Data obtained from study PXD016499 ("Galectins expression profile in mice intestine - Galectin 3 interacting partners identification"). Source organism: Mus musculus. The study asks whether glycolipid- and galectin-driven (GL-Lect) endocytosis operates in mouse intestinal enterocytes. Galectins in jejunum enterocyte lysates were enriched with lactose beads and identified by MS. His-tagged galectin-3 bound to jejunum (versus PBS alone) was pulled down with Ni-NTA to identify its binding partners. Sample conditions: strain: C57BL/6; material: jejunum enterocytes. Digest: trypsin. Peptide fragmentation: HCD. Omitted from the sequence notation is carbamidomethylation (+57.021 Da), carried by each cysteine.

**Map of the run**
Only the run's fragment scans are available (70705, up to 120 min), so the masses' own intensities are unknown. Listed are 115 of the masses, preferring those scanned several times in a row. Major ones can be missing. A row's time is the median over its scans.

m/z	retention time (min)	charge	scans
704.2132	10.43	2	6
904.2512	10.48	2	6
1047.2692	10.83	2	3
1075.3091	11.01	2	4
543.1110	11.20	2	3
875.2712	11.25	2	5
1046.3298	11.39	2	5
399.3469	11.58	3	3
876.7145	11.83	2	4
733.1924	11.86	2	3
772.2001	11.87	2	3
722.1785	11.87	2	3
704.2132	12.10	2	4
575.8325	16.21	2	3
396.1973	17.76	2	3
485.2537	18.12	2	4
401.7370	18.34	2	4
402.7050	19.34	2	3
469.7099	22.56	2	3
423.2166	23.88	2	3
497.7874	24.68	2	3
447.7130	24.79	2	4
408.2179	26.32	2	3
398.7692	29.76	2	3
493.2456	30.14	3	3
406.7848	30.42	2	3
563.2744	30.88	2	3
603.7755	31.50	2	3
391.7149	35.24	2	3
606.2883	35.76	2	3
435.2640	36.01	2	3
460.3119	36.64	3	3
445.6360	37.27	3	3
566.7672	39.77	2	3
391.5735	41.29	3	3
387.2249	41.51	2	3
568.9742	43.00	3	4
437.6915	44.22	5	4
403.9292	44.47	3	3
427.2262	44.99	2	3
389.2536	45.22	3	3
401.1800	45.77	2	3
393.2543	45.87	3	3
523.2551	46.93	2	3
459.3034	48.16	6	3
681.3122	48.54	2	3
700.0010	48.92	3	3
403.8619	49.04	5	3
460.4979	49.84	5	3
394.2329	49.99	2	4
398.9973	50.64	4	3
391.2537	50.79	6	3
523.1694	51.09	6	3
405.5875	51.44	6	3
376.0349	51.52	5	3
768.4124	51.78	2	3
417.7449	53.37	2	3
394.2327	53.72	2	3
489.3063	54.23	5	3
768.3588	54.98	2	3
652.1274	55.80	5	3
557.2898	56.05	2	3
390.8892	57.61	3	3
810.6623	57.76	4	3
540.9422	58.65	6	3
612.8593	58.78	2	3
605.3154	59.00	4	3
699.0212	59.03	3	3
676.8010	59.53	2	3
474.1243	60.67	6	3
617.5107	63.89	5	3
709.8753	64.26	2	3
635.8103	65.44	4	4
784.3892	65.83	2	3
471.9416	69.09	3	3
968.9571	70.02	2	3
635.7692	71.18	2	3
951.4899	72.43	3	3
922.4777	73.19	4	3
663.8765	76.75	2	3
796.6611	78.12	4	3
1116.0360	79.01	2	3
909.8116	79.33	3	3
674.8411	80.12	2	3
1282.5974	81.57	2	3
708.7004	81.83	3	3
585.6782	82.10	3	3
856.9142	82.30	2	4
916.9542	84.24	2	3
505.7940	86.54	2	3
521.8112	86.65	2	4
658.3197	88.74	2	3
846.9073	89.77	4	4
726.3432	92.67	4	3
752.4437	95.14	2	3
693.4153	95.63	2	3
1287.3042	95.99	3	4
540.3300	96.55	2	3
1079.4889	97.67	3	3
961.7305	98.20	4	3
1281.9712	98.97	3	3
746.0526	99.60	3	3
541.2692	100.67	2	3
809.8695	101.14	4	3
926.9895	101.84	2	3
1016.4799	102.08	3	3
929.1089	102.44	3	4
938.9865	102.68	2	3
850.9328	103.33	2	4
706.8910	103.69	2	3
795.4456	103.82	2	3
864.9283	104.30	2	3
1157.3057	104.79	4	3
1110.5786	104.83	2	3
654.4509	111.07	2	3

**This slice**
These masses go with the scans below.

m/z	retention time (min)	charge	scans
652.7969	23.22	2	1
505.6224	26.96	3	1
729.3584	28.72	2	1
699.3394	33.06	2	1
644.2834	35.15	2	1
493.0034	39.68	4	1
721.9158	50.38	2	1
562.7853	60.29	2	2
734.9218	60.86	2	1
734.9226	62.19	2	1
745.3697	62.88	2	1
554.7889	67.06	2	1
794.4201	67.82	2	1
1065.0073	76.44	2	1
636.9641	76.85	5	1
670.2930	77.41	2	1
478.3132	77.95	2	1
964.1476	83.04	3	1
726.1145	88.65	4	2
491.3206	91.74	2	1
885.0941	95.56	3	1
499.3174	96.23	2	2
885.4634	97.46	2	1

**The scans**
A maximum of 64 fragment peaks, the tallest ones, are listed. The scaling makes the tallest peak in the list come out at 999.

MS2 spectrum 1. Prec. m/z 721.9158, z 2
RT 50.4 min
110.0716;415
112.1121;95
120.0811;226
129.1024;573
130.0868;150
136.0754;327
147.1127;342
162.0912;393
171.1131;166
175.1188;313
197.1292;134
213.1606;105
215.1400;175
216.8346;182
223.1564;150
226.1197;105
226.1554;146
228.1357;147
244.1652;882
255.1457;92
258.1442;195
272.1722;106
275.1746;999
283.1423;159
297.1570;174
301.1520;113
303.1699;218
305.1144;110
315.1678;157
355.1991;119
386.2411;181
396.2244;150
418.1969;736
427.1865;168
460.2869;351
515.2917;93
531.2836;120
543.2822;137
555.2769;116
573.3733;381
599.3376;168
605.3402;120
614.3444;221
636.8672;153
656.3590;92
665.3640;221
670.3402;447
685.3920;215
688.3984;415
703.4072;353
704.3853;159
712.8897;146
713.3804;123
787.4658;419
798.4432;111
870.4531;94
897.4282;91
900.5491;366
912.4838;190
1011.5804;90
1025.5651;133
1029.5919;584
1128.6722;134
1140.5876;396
Top hit: LGGSVELVDIGKQK
Confidence in the match: 0.99
Other candidates: none found
Marked peaks: 129.10 -> y1-H2O | 130.09 -> y1-NH3 | 147.11 -> y1 | 171.11 -> b2 | 213.16 -> int LV | 228.14 -> b3 | 258.14 -> y2-NH3 | 275.17 -> y2 | 297.16 -> b4-H2O | 301.15 -> int GGSV | 315.17 -> b4 | 386.24 -> y3-NH3 | 396.22 -> b5-H2O | 460.29 -> y4 | 515.29 -> y9++ | 543.28 -> b6 | 573.37 -> y5 | 599.34 -> y11-H2O++ | 636.87 -> y12++ | 656.36 -> b7 | 665.36 -> y13++ | 688.40 -> y6 | 787.47 -> y7 | 870.45 -> b9 | 900.55 -> y8 | 1011.58 -> y9-H2O | 1029.59 -> y9 | 1128.67 -> y10

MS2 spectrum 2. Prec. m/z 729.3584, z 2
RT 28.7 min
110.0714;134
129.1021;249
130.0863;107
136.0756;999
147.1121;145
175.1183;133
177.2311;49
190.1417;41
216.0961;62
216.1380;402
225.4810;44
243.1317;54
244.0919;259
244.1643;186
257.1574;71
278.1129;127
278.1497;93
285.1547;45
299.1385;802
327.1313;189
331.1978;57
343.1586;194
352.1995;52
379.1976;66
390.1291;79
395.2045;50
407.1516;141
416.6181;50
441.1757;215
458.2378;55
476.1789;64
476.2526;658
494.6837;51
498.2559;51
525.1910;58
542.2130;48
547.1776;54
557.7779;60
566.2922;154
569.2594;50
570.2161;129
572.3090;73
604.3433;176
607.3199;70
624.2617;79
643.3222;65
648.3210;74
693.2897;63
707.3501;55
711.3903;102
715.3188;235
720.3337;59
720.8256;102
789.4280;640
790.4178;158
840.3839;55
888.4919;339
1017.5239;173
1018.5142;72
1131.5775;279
Top hit: YYNEVGQKPTMK
Confidence in the match: 0.99
Other candidates: none found
Marked peaks: 129.10 -> y1-H2O | 130.09 -> y1-NH3 | 136.08 -> imm Y | 147.11 -> y1 | 216.10 -> int NE-CO | 244.09 -> int NE | 257.16 -> int QK | 278.11 -> int YN | 278.15 -> y2 | 285.15 -> int VGQ | 299.14 -> a2 | 327.13 -> b2 | 343.16 -> int NEV | 379.20 -> y3 | 407.15 -> int YNE | 441.18 -> b3 | 458.24 -> y4-H2O | 476.25 -> y4 | 557.78 -> y10-NH3++ | 566.29 -> y10++ | 570.22 -> b4 | 604.34 -> y5 | 789.43 -> y7 | 888.49 -> y8 | 1017.52 -> y9 | 1131.58 -> y10

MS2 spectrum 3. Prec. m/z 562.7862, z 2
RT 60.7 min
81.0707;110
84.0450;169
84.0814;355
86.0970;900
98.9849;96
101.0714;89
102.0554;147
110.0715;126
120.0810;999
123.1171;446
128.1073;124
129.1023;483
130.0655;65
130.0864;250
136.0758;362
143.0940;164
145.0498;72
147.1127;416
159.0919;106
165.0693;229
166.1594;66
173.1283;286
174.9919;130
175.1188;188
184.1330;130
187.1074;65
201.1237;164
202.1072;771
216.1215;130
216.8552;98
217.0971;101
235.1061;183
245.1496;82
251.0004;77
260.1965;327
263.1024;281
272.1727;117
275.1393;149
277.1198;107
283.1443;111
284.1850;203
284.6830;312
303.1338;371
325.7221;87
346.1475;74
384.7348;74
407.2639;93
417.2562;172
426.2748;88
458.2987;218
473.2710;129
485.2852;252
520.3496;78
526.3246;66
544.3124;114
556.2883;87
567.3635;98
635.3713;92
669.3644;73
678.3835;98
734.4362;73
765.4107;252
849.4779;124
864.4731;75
Top hit: M(ox)QDVDLFIK
Confidence in the match: 0.99
Other candidates: none found
Marked peaks: 84.05 -> imm Q-NH3 | 84.08 -> imm K-NH3 | 86.10 -> imm L/I | 101.07 -> imm Q | 120.08 -> imm F | 129.10 -> y1-H2O | 130.09 -> y1-NH3 | 147.11 -> y1 | 260.20 -> y2 | 407.26 -> y3 | 520.35 -> y4 | 635.37 -> y5 | 734.44 -> y6 | 849.48 -> y7

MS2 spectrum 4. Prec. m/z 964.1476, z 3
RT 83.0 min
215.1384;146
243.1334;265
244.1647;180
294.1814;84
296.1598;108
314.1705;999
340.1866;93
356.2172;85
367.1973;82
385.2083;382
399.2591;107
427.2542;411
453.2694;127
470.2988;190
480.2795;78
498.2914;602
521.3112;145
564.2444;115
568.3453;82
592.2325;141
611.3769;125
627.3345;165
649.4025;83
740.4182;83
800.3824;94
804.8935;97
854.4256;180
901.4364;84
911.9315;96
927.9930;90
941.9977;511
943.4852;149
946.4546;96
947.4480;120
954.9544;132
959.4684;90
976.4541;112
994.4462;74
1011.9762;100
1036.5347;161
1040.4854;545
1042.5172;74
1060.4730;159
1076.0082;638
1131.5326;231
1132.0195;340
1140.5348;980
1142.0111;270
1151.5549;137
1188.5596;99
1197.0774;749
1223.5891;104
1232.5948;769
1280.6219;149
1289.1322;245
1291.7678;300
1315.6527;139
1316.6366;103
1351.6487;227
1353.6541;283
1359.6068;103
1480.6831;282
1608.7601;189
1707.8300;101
Top hit: ALELAIEAGAEDVKEAEDEEEKNLFK
Confidence in the match: 0.99
Other candidates: none found
Marked peaks: 215.14 -> int LE-CO | 243.13 -> int LE | 294.18 -> y2 | 296.16 -> b3-H2O | 314.17 -> b3 | 356.22 -> int LEL | 385.21 -> int AIEA | 399.26 -> a4 | 427.25 -> b4 | 470.30 -> a5 | 480.28 -> b5-H2O | 498.29 -> b5 | 521.31 -> y4 | 611.38 -> b6 | 649.40 -> y5 | 740.42 -> b7 | 804.89 -> y13++ | 854.43 -> y14++ | 911.93 -> y15++ | 976.45 -> y16++ | 1011.98 -> y17++ | 1036.53 -> y8 | 1040.49 -> y18++ | 1076.01 -> y19++ | 1131.53 -> y20-H2O++ | 1132.02 -> y20-NH3++ | 1140.53 -> y20++ | 1151.55 -> y9 | 1188.56 -> y21-NH3++ | 1197.08 -> y21++ | 1223.59 -> y22-H2O++ | 1232.59 -> y22++ | 1280.62 -> y10 | 1289.13 -> y23++ | 1351.65 -> y11 | 1353.65 -> y24++ | 1480.68 -> y12 | 1608.76 -> y13 | 1707.83 -> y14

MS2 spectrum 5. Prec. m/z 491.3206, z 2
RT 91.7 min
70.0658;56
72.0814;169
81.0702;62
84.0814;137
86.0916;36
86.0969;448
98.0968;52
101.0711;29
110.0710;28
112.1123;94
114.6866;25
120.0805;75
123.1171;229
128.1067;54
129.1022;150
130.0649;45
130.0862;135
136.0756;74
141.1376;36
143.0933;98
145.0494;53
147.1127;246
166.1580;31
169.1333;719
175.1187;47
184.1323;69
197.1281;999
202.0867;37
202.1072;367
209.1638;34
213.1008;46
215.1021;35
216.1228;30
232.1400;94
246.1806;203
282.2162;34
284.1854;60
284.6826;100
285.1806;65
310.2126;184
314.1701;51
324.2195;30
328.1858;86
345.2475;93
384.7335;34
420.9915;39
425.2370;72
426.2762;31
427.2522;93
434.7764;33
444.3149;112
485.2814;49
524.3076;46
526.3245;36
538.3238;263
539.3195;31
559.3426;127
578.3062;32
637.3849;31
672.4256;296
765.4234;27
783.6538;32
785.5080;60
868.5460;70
Top hit: no peptide assigned

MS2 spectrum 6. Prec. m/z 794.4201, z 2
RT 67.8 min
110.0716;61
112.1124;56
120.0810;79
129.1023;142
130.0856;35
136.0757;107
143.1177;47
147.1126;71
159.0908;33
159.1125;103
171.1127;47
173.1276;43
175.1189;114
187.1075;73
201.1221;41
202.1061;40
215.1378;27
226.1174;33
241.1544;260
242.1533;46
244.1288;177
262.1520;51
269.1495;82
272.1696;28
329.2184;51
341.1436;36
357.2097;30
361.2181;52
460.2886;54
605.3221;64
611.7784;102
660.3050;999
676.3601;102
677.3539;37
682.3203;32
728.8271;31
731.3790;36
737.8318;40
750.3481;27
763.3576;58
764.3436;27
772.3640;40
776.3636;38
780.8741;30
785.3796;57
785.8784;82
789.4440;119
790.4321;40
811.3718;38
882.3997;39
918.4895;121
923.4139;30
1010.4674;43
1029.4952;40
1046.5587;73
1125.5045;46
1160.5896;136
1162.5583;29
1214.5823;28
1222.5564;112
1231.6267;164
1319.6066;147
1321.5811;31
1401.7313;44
Top hit: KDIAQDMVLYHVR
Confidence in the match: 0.45
Other candidates: none of these, 0.55
Marked peaks: 110.07 -> imm H | 136.08 -> imm Y | 175.12 -> y1 | 226.12 -> b2-H2O | 244.13 -> b2 | 329.22 -> a3 | 357.21 -> b3 | 1160.59 -> y9 | 1231.63 -> y10

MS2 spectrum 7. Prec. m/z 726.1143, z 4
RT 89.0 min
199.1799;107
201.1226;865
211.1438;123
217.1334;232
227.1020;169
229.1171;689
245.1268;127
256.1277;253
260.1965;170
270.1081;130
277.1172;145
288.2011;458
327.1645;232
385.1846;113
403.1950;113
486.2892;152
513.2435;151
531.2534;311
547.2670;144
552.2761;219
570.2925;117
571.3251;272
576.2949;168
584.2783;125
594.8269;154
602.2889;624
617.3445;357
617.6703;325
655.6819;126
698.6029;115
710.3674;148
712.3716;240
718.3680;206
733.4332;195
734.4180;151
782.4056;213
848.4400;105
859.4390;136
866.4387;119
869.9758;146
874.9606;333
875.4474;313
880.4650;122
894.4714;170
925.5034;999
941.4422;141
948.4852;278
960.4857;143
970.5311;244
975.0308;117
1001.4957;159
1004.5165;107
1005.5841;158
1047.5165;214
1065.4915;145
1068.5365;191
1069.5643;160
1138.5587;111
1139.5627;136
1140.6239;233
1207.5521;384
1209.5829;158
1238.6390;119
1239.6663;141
Top hit: (+26)-AGTFQAFEQFGQQLLAHGHYASPEIK
Confidence in the match: 0.80
Other candidates: none of these, 0.20
Marked peaks: 256.13 -> b3 | 260.20 -> y2 | 385.18 -> b4-H2O | 403.20 -> b4 | 486.29 -> y4 | 513.24 -> b5-H2O | 531.25 -> b5 | 584.28 -> b6-H2O | 602.29 -> b6 | 782.41 -> y14++ | 866.44 -> y16-NH3++ | 874.96 -> y16++ | 948.49 -> y17++ | 1001.50 -> y9 | 1138.56 -> y10 | 1139.56 -> y10 iso1 | 1209.58 -> y11

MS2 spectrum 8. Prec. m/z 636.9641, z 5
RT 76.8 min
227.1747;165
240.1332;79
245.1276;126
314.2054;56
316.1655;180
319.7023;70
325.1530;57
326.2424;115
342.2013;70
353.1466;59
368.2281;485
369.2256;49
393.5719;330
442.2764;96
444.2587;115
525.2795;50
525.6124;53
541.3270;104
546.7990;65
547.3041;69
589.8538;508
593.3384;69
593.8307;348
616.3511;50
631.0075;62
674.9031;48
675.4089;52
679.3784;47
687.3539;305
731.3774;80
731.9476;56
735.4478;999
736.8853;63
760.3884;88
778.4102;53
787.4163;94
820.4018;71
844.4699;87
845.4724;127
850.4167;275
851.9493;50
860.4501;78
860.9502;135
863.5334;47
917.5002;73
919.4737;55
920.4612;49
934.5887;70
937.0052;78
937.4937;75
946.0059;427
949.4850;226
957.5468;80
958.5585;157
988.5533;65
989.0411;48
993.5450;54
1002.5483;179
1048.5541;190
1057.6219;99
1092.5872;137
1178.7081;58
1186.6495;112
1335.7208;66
Top hit: GKFVHLTDIKAGAHN(-nh3)FLGIPFAKPPVGPLR
Confidence in the match: 0.35
Other candidates: none of these, 0.65
Marked peaks: 316.17 -> b3-NH3 | 319.70 -> y6++ | 368.23 -> y7++ | 393.57 -> y11+++ | 442.28 -> y4 | 444.26 -> int PFAK | 541.33 -> y10++ | 589.85 -> y11++ | 674.90 -> y13++ | 675.41 -> y13++ iso1 | 735.45 -> y7 | 778.41 -> b15-NH3++ | 860.45 -> b16++ | 860.95 -> b16++ iso1 | 863.53 -> y8 | 934.59 -> y9 | 957.55 -> y18++ | 993.55 -> b9-H2O | 1178.71 -> y11

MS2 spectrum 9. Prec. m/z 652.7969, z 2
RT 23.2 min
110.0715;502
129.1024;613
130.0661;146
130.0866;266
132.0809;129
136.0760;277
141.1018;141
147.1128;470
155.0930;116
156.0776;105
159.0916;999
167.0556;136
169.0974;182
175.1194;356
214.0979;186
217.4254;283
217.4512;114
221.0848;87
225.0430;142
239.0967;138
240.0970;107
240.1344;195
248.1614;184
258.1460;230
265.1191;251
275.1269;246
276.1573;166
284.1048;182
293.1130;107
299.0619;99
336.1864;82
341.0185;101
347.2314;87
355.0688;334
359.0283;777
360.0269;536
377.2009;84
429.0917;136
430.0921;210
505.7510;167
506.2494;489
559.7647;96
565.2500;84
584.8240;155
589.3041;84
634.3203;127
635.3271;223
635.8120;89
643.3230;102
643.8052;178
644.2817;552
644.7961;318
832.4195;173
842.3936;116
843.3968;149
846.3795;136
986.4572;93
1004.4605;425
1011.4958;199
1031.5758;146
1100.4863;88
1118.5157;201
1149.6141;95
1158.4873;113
Top hit: WNGDDREGVEK
Confidence in the match: 0.99
Other candidates: none found
Marked peaks: 129.10 -> y1-H2O | 130.09 -> y1-NH3 | 147.11 -> y1 | 159.09 -> imm W | 258.15 -> y2-H2O | 276.16 -> y2 | 284.10 -> b2-NH3 | 559.76 -> y10++ | 644.28 -> precursor-NH3++ | 832.42 -> y7 | 986.46 -> y9-H2O | 1004.46 -> y9 | 1118.52 -> y10 | 1158.49 -> b10

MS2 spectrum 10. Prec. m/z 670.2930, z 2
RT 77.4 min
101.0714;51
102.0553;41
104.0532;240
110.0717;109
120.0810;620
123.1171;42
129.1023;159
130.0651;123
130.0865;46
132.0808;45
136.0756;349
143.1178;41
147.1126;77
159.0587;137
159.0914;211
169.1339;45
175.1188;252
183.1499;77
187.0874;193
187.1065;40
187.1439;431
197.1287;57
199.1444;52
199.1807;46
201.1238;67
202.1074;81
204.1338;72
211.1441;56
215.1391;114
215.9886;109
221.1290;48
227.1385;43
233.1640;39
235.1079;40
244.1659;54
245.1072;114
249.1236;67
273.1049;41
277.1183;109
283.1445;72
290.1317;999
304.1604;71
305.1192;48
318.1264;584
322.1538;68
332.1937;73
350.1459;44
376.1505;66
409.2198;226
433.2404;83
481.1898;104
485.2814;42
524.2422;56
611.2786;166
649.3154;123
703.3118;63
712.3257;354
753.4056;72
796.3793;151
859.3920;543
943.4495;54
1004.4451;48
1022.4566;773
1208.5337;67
Top hit: MWYFTSDFSR
Confidence in the match: 0.99
Other candidates: none found
Marked peaks: 104.05 -> imm M | 120.08 -> imm F | 136.08 -> imm Y | 159.09 -> imm W | 175.12 -> y1 | 221.13 -> int FT-CO | 235.11 -> int FS | 249.12 -> int FT | 290.13 -> a2 | 318.13 -> b2 | 409.22 -> y3 | 481.19 -> b3 | 524.24 -> y4 | 611.28 -> y5 | 712.33 -> y6 | 859.39 -> y7 | 1004.45 -> y8-H2O | 1022.46 -> y8 | 1208.53 -> y9

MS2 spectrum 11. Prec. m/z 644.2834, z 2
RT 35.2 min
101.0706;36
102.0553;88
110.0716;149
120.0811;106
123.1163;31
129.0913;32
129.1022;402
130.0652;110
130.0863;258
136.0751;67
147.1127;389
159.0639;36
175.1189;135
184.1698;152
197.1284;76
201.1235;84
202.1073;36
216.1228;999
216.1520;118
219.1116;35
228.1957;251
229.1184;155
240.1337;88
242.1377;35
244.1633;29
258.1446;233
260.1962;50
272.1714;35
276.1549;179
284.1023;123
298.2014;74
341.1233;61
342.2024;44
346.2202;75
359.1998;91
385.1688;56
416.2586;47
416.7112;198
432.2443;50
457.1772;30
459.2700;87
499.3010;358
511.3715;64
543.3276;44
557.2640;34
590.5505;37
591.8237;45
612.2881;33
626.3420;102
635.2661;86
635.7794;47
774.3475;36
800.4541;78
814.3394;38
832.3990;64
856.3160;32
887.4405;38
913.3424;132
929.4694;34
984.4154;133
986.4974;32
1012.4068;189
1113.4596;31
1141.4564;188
Relative to scan 9, this peptide measures about 17.03 Da lighter. The peaks in common include scan 9's y1 and y2. Shifted by that mass: that scan's b10 to 1141.46.
Top hit: WN(-nh3)GDDREGVEK
Confidence in the match: 0.65
Other candidates: none of these, 0.35
Marked peaks: 102.06 -> imm E | 129.10 -> y1-H2O | 130.09 -> y1-NH3 | 147.11 -> y1 | 258.14 -> y2-H2O | 276.15 -> y2 | 284.10 -> b2 | 341.12 -> b3 | 359.20 -> y6++ | 416.71 -> y7++ | 432.24 -> y4 | 457.18 -> b8++ | 856.32 -> b7 | 913.34 -> b8 | 984.42 -> a9 | 1012.41 -> b9 | 1113.46 -> a10 | 1141.46 -> b10

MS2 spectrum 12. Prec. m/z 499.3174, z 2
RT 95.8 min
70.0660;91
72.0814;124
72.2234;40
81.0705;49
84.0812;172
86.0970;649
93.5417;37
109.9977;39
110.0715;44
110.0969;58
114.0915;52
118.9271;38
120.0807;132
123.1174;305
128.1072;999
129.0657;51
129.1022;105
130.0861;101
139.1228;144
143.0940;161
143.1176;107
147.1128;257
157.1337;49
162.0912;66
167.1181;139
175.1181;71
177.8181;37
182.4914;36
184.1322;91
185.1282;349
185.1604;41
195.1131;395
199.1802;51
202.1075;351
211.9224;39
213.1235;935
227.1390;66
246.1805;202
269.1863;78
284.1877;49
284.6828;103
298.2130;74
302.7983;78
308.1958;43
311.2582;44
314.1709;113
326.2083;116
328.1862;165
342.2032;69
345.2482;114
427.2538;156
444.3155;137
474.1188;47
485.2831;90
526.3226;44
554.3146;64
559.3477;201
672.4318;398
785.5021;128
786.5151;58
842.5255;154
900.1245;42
Top hit: (ac)-LGILDVVVK
Confidence in the match: 0.80
Other candidates: none of these, 0.20
Marked peaks: 72.08 -> imm V | 84.08 -> imm K-NH3 | 86.10 -> imm L/I | 128.11 -> a1 | 129.10 -> y1-H2O | 130.09 -> y1-NH3 | 147.11 -> y1 | 185.13 -> a2 | 195.11 -> b2-H2O | 213.12 -> b2 | 246.18 -> y2 | 298.21 -> a3 | 308.20 -> b3-H2O | 314.17 -> int DVV | 326.21 -> b3 | 328.19 -> int LDV | 342.20 -> int ILD | 345.25 -> y3 | 427.25 -> int LDVV | 444.32 -> y4 | 526.32 -> a5 | 554.31 -> b5 | 559.35 -> y5 | 672.43 -> y6 | 785.50 -> y7 | 842.53 -> y8

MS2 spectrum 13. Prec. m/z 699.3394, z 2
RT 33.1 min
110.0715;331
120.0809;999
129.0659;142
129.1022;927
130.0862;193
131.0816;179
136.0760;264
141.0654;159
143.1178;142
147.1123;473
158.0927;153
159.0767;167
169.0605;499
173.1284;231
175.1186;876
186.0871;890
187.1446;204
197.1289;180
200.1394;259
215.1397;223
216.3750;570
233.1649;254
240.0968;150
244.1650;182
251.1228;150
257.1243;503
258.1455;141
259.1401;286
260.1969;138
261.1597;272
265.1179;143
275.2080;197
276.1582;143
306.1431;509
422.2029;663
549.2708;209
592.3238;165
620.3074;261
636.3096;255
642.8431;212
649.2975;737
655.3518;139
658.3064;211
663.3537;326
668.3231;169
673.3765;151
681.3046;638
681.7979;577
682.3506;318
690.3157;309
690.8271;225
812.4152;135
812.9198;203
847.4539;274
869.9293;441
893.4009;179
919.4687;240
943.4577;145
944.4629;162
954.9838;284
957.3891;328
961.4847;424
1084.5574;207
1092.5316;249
Top hit: SAFMNSLNKEEK
Confidence in the match: 0.99
Other candidates: none found
Marked peaks: 120.08 -> imm F | 129.10 -> y1-H2O | 130.09 -> y1-NH3 | 131.08 -> a2 | 141.07 -> b2-H2O | 147.11 -> y1 | 159.08 -> b2 | 258.15 -> y2-H2O | 276.16 -> y2 | 306.14 -> b3 | 620.31 -> y10++ | 690.83 -> precursor-NH3++ | 847.45 -> y7 | 944.46 -> y8-NH3 | 961.48 -> y8 | 1092.53 -> y9

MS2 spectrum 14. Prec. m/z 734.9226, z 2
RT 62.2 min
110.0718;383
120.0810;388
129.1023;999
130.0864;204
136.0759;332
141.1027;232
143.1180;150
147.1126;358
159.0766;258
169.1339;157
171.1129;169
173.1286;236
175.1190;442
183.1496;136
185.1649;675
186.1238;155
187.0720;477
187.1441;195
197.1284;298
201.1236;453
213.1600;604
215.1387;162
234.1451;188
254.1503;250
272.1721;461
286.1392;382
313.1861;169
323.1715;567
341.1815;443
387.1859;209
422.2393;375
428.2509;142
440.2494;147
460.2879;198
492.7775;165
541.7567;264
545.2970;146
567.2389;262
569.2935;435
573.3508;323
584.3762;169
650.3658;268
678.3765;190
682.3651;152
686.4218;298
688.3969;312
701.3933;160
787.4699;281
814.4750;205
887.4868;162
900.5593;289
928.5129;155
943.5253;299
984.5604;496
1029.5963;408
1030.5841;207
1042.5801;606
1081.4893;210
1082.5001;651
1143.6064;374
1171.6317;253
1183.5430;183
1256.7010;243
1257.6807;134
Against scan 1, the neutral mass is about 26.01 Da heavier. Recurring here: that scan's y1, y4, y6, y7, y8 and y9. Shifted by that mass: scan 1's b2 to 197.13, b3 to 254.15, b4 to 341.18, b6 to 569.29.
Top hit: (+26)-LGGSVELVDIGKQK
Confidence in the match: 0.75
Other candidates: none of these, 0.25
Marked peaks: 129.10 -> y1-H2O | 130.09 -> y1-NH3 | 147.11 -> y1 | 169.13 -> a2 | 197.13 -> b2 | 254.15 -> b3 | 286.14 -> int DIG | 313.19 -> a4 | 323.17 -> b4-H2O | 341.18 -> b4 | 422.24 -> b5-H2O | 440.25 -> b5 | 460.29 -> y4 | 569.29 -> b6 | 688.40 -> y6 | 787.47 -> y7 | 900.56 -> y8 | 1029.60 -> y9

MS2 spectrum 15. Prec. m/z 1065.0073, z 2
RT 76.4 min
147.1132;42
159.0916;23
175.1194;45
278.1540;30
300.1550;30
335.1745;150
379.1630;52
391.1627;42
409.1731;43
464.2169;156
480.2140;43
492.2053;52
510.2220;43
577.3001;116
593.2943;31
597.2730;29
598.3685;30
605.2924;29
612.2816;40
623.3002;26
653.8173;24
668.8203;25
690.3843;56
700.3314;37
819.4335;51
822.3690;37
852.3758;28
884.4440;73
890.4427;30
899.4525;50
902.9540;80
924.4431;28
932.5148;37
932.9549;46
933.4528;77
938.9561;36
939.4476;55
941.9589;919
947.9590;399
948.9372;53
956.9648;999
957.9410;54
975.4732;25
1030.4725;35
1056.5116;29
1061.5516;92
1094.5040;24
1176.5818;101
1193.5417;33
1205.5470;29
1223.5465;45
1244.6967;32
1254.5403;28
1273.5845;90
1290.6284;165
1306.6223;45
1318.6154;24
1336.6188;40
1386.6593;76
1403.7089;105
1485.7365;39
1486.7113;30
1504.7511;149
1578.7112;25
Top hit: QEEAWVIGSVVACPEDSPR
Confidence in the match: 0.90
Other candidates: none found
Marked peaks: 159.09 -> imm W | 175.12 -> y1 | 700.33 -> y6 | 1030.47 -> y9 | 1273.58 -> y12 | 1386.66 -> y13 | 1485.74 -> y14

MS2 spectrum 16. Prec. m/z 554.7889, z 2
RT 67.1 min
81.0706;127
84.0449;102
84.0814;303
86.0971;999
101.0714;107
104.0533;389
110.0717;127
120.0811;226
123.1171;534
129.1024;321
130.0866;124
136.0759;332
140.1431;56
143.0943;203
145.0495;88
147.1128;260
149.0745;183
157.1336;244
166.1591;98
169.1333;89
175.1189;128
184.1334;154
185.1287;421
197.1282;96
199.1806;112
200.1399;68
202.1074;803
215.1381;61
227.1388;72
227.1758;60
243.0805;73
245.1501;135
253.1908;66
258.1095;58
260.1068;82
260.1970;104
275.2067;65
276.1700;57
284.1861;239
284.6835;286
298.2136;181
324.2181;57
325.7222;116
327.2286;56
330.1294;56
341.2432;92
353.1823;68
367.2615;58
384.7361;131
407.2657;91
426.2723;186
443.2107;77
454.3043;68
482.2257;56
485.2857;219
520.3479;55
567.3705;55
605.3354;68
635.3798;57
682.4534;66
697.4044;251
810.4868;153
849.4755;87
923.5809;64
Relative to scan 3, the neutral mass is about 15.99 Da lighter. The peaks in common include that scan's y1, y2, y3, y4, y5 and y7.
Top hit: MQDVDLFIK
Confidence in the match: 0.99
Other candidates: none found
Marked peaks: 84.04 -> imm Q-NH3 | 84.08 -> imm K-NH3 | 86.10 -> imm L/I | 101.07 -> imm Q | 104.05 -> imm M | 120.08 -> imm F | 129.10 -> y1-H2O | 130.09 -> y1-NH3 | 147.11 -> y1 | 243.08 -> b2-NH3 | 260.11 -> b2 | 260.20 -> y2 | 330.13 -> int DVD | 407.27 -> y3 | 443.21 -> int DVDL | 520.35 -> y4 | 635.38 -> y5 | 849.48 -> y7

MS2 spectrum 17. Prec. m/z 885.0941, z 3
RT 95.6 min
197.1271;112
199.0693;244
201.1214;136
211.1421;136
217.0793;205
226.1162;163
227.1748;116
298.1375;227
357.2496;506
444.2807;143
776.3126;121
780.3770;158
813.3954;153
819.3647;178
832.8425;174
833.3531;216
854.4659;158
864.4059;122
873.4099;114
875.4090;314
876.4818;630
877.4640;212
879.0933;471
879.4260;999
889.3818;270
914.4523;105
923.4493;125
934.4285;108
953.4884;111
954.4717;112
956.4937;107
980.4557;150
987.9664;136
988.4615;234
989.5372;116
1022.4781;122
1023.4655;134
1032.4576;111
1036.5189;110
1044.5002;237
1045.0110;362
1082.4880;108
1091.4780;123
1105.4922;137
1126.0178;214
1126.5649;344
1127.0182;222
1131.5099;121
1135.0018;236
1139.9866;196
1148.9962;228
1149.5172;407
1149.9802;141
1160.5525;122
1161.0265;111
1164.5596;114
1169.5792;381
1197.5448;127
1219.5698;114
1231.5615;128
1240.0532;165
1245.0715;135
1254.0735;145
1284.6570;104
Top hit: none found

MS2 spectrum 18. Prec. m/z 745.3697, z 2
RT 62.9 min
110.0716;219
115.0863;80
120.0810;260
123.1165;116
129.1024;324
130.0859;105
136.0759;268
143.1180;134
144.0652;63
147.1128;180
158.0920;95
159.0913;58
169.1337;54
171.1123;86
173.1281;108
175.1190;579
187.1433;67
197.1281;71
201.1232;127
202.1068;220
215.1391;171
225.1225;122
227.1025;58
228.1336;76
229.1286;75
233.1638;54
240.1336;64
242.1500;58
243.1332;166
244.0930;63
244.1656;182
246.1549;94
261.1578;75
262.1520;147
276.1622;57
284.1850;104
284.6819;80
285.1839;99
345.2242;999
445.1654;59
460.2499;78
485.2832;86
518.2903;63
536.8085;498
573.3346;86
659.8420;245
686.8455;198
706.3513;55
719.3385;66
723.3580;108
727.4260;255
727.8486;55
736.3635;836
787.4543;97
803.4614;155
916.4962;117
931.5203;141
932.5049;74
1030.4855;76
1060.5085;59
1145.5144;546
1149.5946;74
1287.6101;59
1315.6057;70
Top hit: (+26)-EM(ox)DRETLIDVAR
Confidence in the match: 0.45
Other candidates: none of these, 0.55
Marked peaks: 143.12 -> int VA-CO | 158.09 -> y1-NH3 | 171.11 -> int VA | 175.12 -> y1 | 187.14 -> int TL-CO | 197.13 -> int TL-H2O | 215.14 -> int TL | 229.13 -> y2-NH3 | 246.15 -> y2 | 345.22 -> y3 | 460.25 -> y4 | 536.81 -> y9++ | 573.33 -> y5 | 736.36 -> precursor-H2O++ | 916.50 -> y8 | 1030.49 -> b8 | 1145.51 -> b9 | 1315.61 -> b11

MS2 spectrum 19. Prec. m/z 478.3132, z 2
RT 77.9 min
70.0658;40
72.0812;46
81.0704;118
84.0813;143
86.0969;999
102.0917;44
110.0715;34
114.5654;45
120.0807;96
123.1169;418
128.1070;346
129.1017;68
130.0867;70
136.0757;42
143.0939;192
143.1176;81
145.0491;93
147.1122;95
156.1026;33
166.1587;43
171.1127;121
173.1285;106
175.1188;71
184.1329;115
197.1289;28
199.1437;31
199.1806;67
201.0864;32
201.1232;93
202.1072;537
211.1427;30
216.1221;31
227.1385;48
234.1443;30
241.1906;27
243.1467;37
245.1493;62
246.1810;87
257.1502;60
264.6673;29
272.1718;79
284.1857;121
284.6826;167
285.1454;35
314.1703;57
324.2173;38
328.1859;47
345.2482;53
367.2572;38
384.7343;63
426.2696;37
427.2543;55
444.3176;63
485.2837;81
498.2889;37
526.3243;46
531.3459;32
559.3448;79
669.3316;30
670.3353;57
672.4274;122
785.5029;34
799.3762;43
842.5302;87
Top hit: LGILDVVVK
Confidence in the match: 0.99
Other candidates: none found
Marked peaks: 72.08 -> imm V | 84.08 -> imm K-NH3 | 86.10 -> imm L/I | 129.10 -> y1-H2O | 130.09 -> y1-NH3 | 143.12 -> a2 | 147.11 -> y1 | 171.11 -> b2 | 246.18 -> y2 | 314.17 -> int DVV | 328.19 -> int LDV | 345.25 -> y3 | 427.25 -> int LDVV | 444.32 -> y4 | 559.34 -> y5 | 672.43 -> y6 | 785.50 -> y7 | 842.53 -> y8

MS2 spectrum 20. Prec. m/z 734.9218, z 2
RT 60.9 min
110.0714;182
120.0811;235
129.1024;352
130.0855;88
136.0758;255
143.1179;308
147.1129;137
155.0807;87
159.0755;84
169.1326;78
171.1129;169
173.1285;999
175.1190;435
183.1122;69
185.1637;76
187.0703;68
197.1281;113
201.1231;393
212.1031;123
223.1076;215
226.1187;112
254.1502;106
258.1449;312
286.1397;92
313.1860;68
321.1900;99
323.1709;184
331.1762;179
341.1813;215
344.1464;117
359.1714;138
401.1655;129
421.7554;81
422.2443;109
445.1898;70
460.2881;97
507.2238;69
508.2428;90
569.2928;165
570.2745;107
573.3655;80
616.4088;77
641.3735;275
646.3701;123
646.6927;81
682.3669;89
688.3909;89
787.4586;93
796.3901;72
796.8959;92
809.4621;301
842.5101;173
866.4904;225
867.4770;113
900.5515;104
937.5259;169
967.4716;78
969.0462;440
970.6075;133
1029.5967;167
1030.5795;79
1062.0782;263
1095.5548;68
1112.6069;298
Against scan 1, this peptide measures about 26.01 Da heavier. The peaks in common include that scan's y1, y4, y5, y6, y7, y8 and y9. Moved by the same mass: scan 1's b2 to 197.13, b3 to 254.15, b4 to 341.18, b6 to 569.29.
Top hit: (+26)-LGGSVELVDIGKQK
Confidence in the match: 0.85
Other candidates: none of these, 0.15
Marked peaks: 129.10 -> y1-H2O | 130.09 -> y1-NH3 | 147.11 -> y1 | 169.13 -> a2 | 197.13 -> b2 | 254.15 -> b3 | 258.14 -> y2-NH3 | 286.14 -> int DIG | 313.19 -> a4 | 323.17 -> b4-H2O | 341.18 -> b4 | 422.24 -> b5-H2O | 460.29 -> y4 | 569.29 -> b6 | 573.37 -> y5 | 688.39 -> y6 | 787.46 -> y7 | 900.55 -> y8 | 1029.60 -> y9

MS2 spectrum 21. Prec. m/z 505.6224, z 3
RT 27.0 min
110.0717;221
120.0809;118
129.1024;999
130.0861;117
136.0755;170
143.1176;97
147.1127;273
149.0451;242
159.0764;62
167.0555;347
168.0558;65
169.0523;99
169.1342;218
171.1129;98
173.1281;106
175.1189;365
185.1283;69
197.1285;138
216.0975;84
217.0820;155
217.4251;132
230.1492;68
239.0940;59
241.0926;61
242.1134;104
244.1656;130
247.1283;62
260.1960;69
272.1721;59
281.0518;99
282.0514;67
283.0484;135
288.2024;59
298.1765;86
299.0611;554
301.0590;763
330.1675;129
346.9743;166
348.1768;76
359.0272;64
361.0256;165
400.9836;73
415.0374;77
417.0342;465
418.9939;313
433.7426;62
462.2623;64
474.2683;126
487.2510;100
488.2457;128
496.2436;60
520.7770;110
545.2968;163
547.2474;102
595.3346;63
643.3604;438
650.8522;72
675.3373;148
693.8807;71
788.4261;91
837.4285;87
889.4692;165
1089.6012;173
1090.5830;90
Top hit: KTPVTVTLKENER
Confidence in the match: 0.99
Other candidates: none found
Marked peaks: 175.12 -> y1 | 230.15 -> b2 | 545.30 -> y9++ | 547.25 -> y4 | 643.36 -> y11++ | 675.34 -> y5 | 693.88 -> y12++ | 788.43 -> y6 | 889.47 -> y7 | 1089.60 -> y9

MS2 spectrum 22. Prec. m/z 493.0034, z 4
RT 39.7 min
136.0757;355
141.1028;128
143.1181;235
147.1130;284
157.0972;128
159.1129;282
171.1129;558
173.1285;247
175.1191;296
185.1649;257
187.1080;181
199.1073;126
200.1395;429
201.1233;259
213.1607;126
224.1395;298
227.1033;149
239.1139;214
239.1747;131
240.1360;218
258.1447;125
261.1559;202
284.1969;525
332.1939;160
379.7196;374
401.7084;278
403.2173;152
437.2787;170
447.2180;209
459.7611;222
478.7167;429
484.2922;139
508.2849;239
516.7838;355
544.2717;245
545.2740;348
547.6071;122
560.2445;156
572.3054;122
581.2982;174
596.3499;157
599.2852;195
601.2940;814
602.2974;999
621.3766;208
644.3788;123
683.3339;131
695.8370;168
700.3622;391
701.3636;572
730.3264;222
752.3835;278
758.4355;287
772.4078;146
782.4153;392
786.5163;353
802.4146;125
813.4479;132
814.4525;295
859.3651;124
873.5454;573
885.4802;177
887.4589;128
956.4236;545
Top hit: NLTHIDDQNLRPYQGGK
Confidence in the match: 0.99
Other candidates: none found
Marked peaks: 136.08 -> imm Y | 147.11 -> y1 | 187.11 -> y2-NH3 | 200.14 -> a2 | 261.16 -> y3 | 403.22 -> y7++ | 459.76 -> y8++ | 516.78 -> y9++ | 547.61 -> y14+++ | 572.31 -> y10-NH3++ | 581.30 -> y15+++ | 695.84 -> y12++ | 700.36 -> b12-H2O++ | 752.38 -> y13++

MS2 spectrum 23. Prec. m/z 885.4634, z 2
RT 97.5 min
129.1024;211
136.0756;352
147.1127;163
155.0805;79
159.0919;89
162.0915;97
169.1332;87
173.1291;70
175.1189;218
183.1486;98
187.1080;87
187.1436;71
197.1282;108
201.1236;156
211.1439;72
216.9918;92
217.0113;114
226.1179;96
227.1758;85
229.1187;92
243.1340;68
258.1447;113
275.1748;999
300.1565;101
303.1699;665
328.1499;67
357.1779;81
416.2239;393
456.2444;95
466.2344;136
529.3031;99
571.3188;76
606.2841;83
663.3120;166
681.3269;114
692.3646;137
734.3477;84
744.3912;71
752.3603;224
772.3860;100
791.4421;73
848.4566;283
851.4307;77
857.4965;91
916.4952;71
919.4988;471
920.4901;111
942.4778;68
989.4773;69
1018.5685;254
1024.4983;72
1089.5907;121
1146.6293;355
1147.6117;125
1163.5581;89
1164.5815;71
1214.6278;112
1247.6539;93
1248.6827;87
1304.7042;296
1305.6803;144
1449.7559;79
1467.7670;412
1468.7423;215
Top hit: (+26)-YLYGTGAVAGVYLPGSR
Confidence in the match: 0.70
Other candidates: none of these, 0.30
Marked peaks: 136.08 -> imm Y | 155.08 -> int PG | 162.09 -> a1 | 175.12 -> y1 | 183.15 -> int LP-CO | 211.14 -> int LP | 275.17 -> a2 | 303.17 -> b2 | 416.22 -> y4 | 466.23 -> b3 | 529.30 -> y5 | 606.28 -> b5-H2O | 663.31 -> b6-H2O | 681.33 -> b6 | 692.36 -> y6 | 734.35 -> b7-H2O | 752.36 -> b7 | 791.44 -> y7 | 848.46 -> y8 | 851.43 -> b8 | 919.50 -> y9 | 1018.57 -> y10 | 1089.59 -> y11 | 1146.63 -> y12 | 1247.65 -> y13 | 1304.70 -> y14 | 1449.76 -> y15-H2O | 1467.77 -> y15

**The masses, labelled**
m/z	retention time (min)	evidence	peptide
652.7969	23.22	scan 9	WNGDDREGVEK
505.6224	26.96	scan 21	KTPVTVTLKENER
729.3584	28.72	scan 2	YYNEVGQKPTMK
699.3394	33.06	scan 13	SAFMNSLNKEEK
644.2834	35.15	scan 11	WN(-nh3)GDDREGVEK (uncertain)
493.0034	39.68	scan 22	NLTHIDDQNLRPYQGGK
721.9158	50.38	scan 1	LGGSVELVDIGKQK
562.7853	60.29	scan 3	M(ox)QDVDLFIK
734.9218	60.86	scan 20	(+26)-LGGSVELVDIGKQK
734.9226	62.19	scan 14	(+26)-LGGSVELVDIGKQK (uncertain)
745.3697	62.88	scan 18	(+26)-EM(ox)DRETLIDVAR (only a guess)
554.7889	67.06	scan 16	MQDVDLFIK
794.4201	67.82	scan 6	KDIAQDMVLYHVR (only a guess)
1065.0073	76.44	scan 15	QEEAWVIGSVVACPEDSPR
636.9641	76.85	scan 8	GKFVHLTDIKAGAHN(-nh3)FLGIPFAKPPVGPLR (only a guess)
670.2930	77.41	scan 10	MWYFTSDFSR
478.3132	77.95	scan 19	LGILDVVVK
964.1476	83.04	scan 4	ALELAIEAGAEDVKEAEDEEEKNLFK
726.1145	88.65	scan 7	(+26)-AGTFQAFEQFGQQLLAHGHYASPEIK (uncertain)
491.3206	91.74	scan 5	unknown
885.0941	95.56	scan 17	unknown
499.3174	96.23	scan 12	(ac)-LGILDVVVK (uncertain)
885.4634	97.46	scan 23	(+26)-YLYGTGAVAGVYLPGSR (uncertain)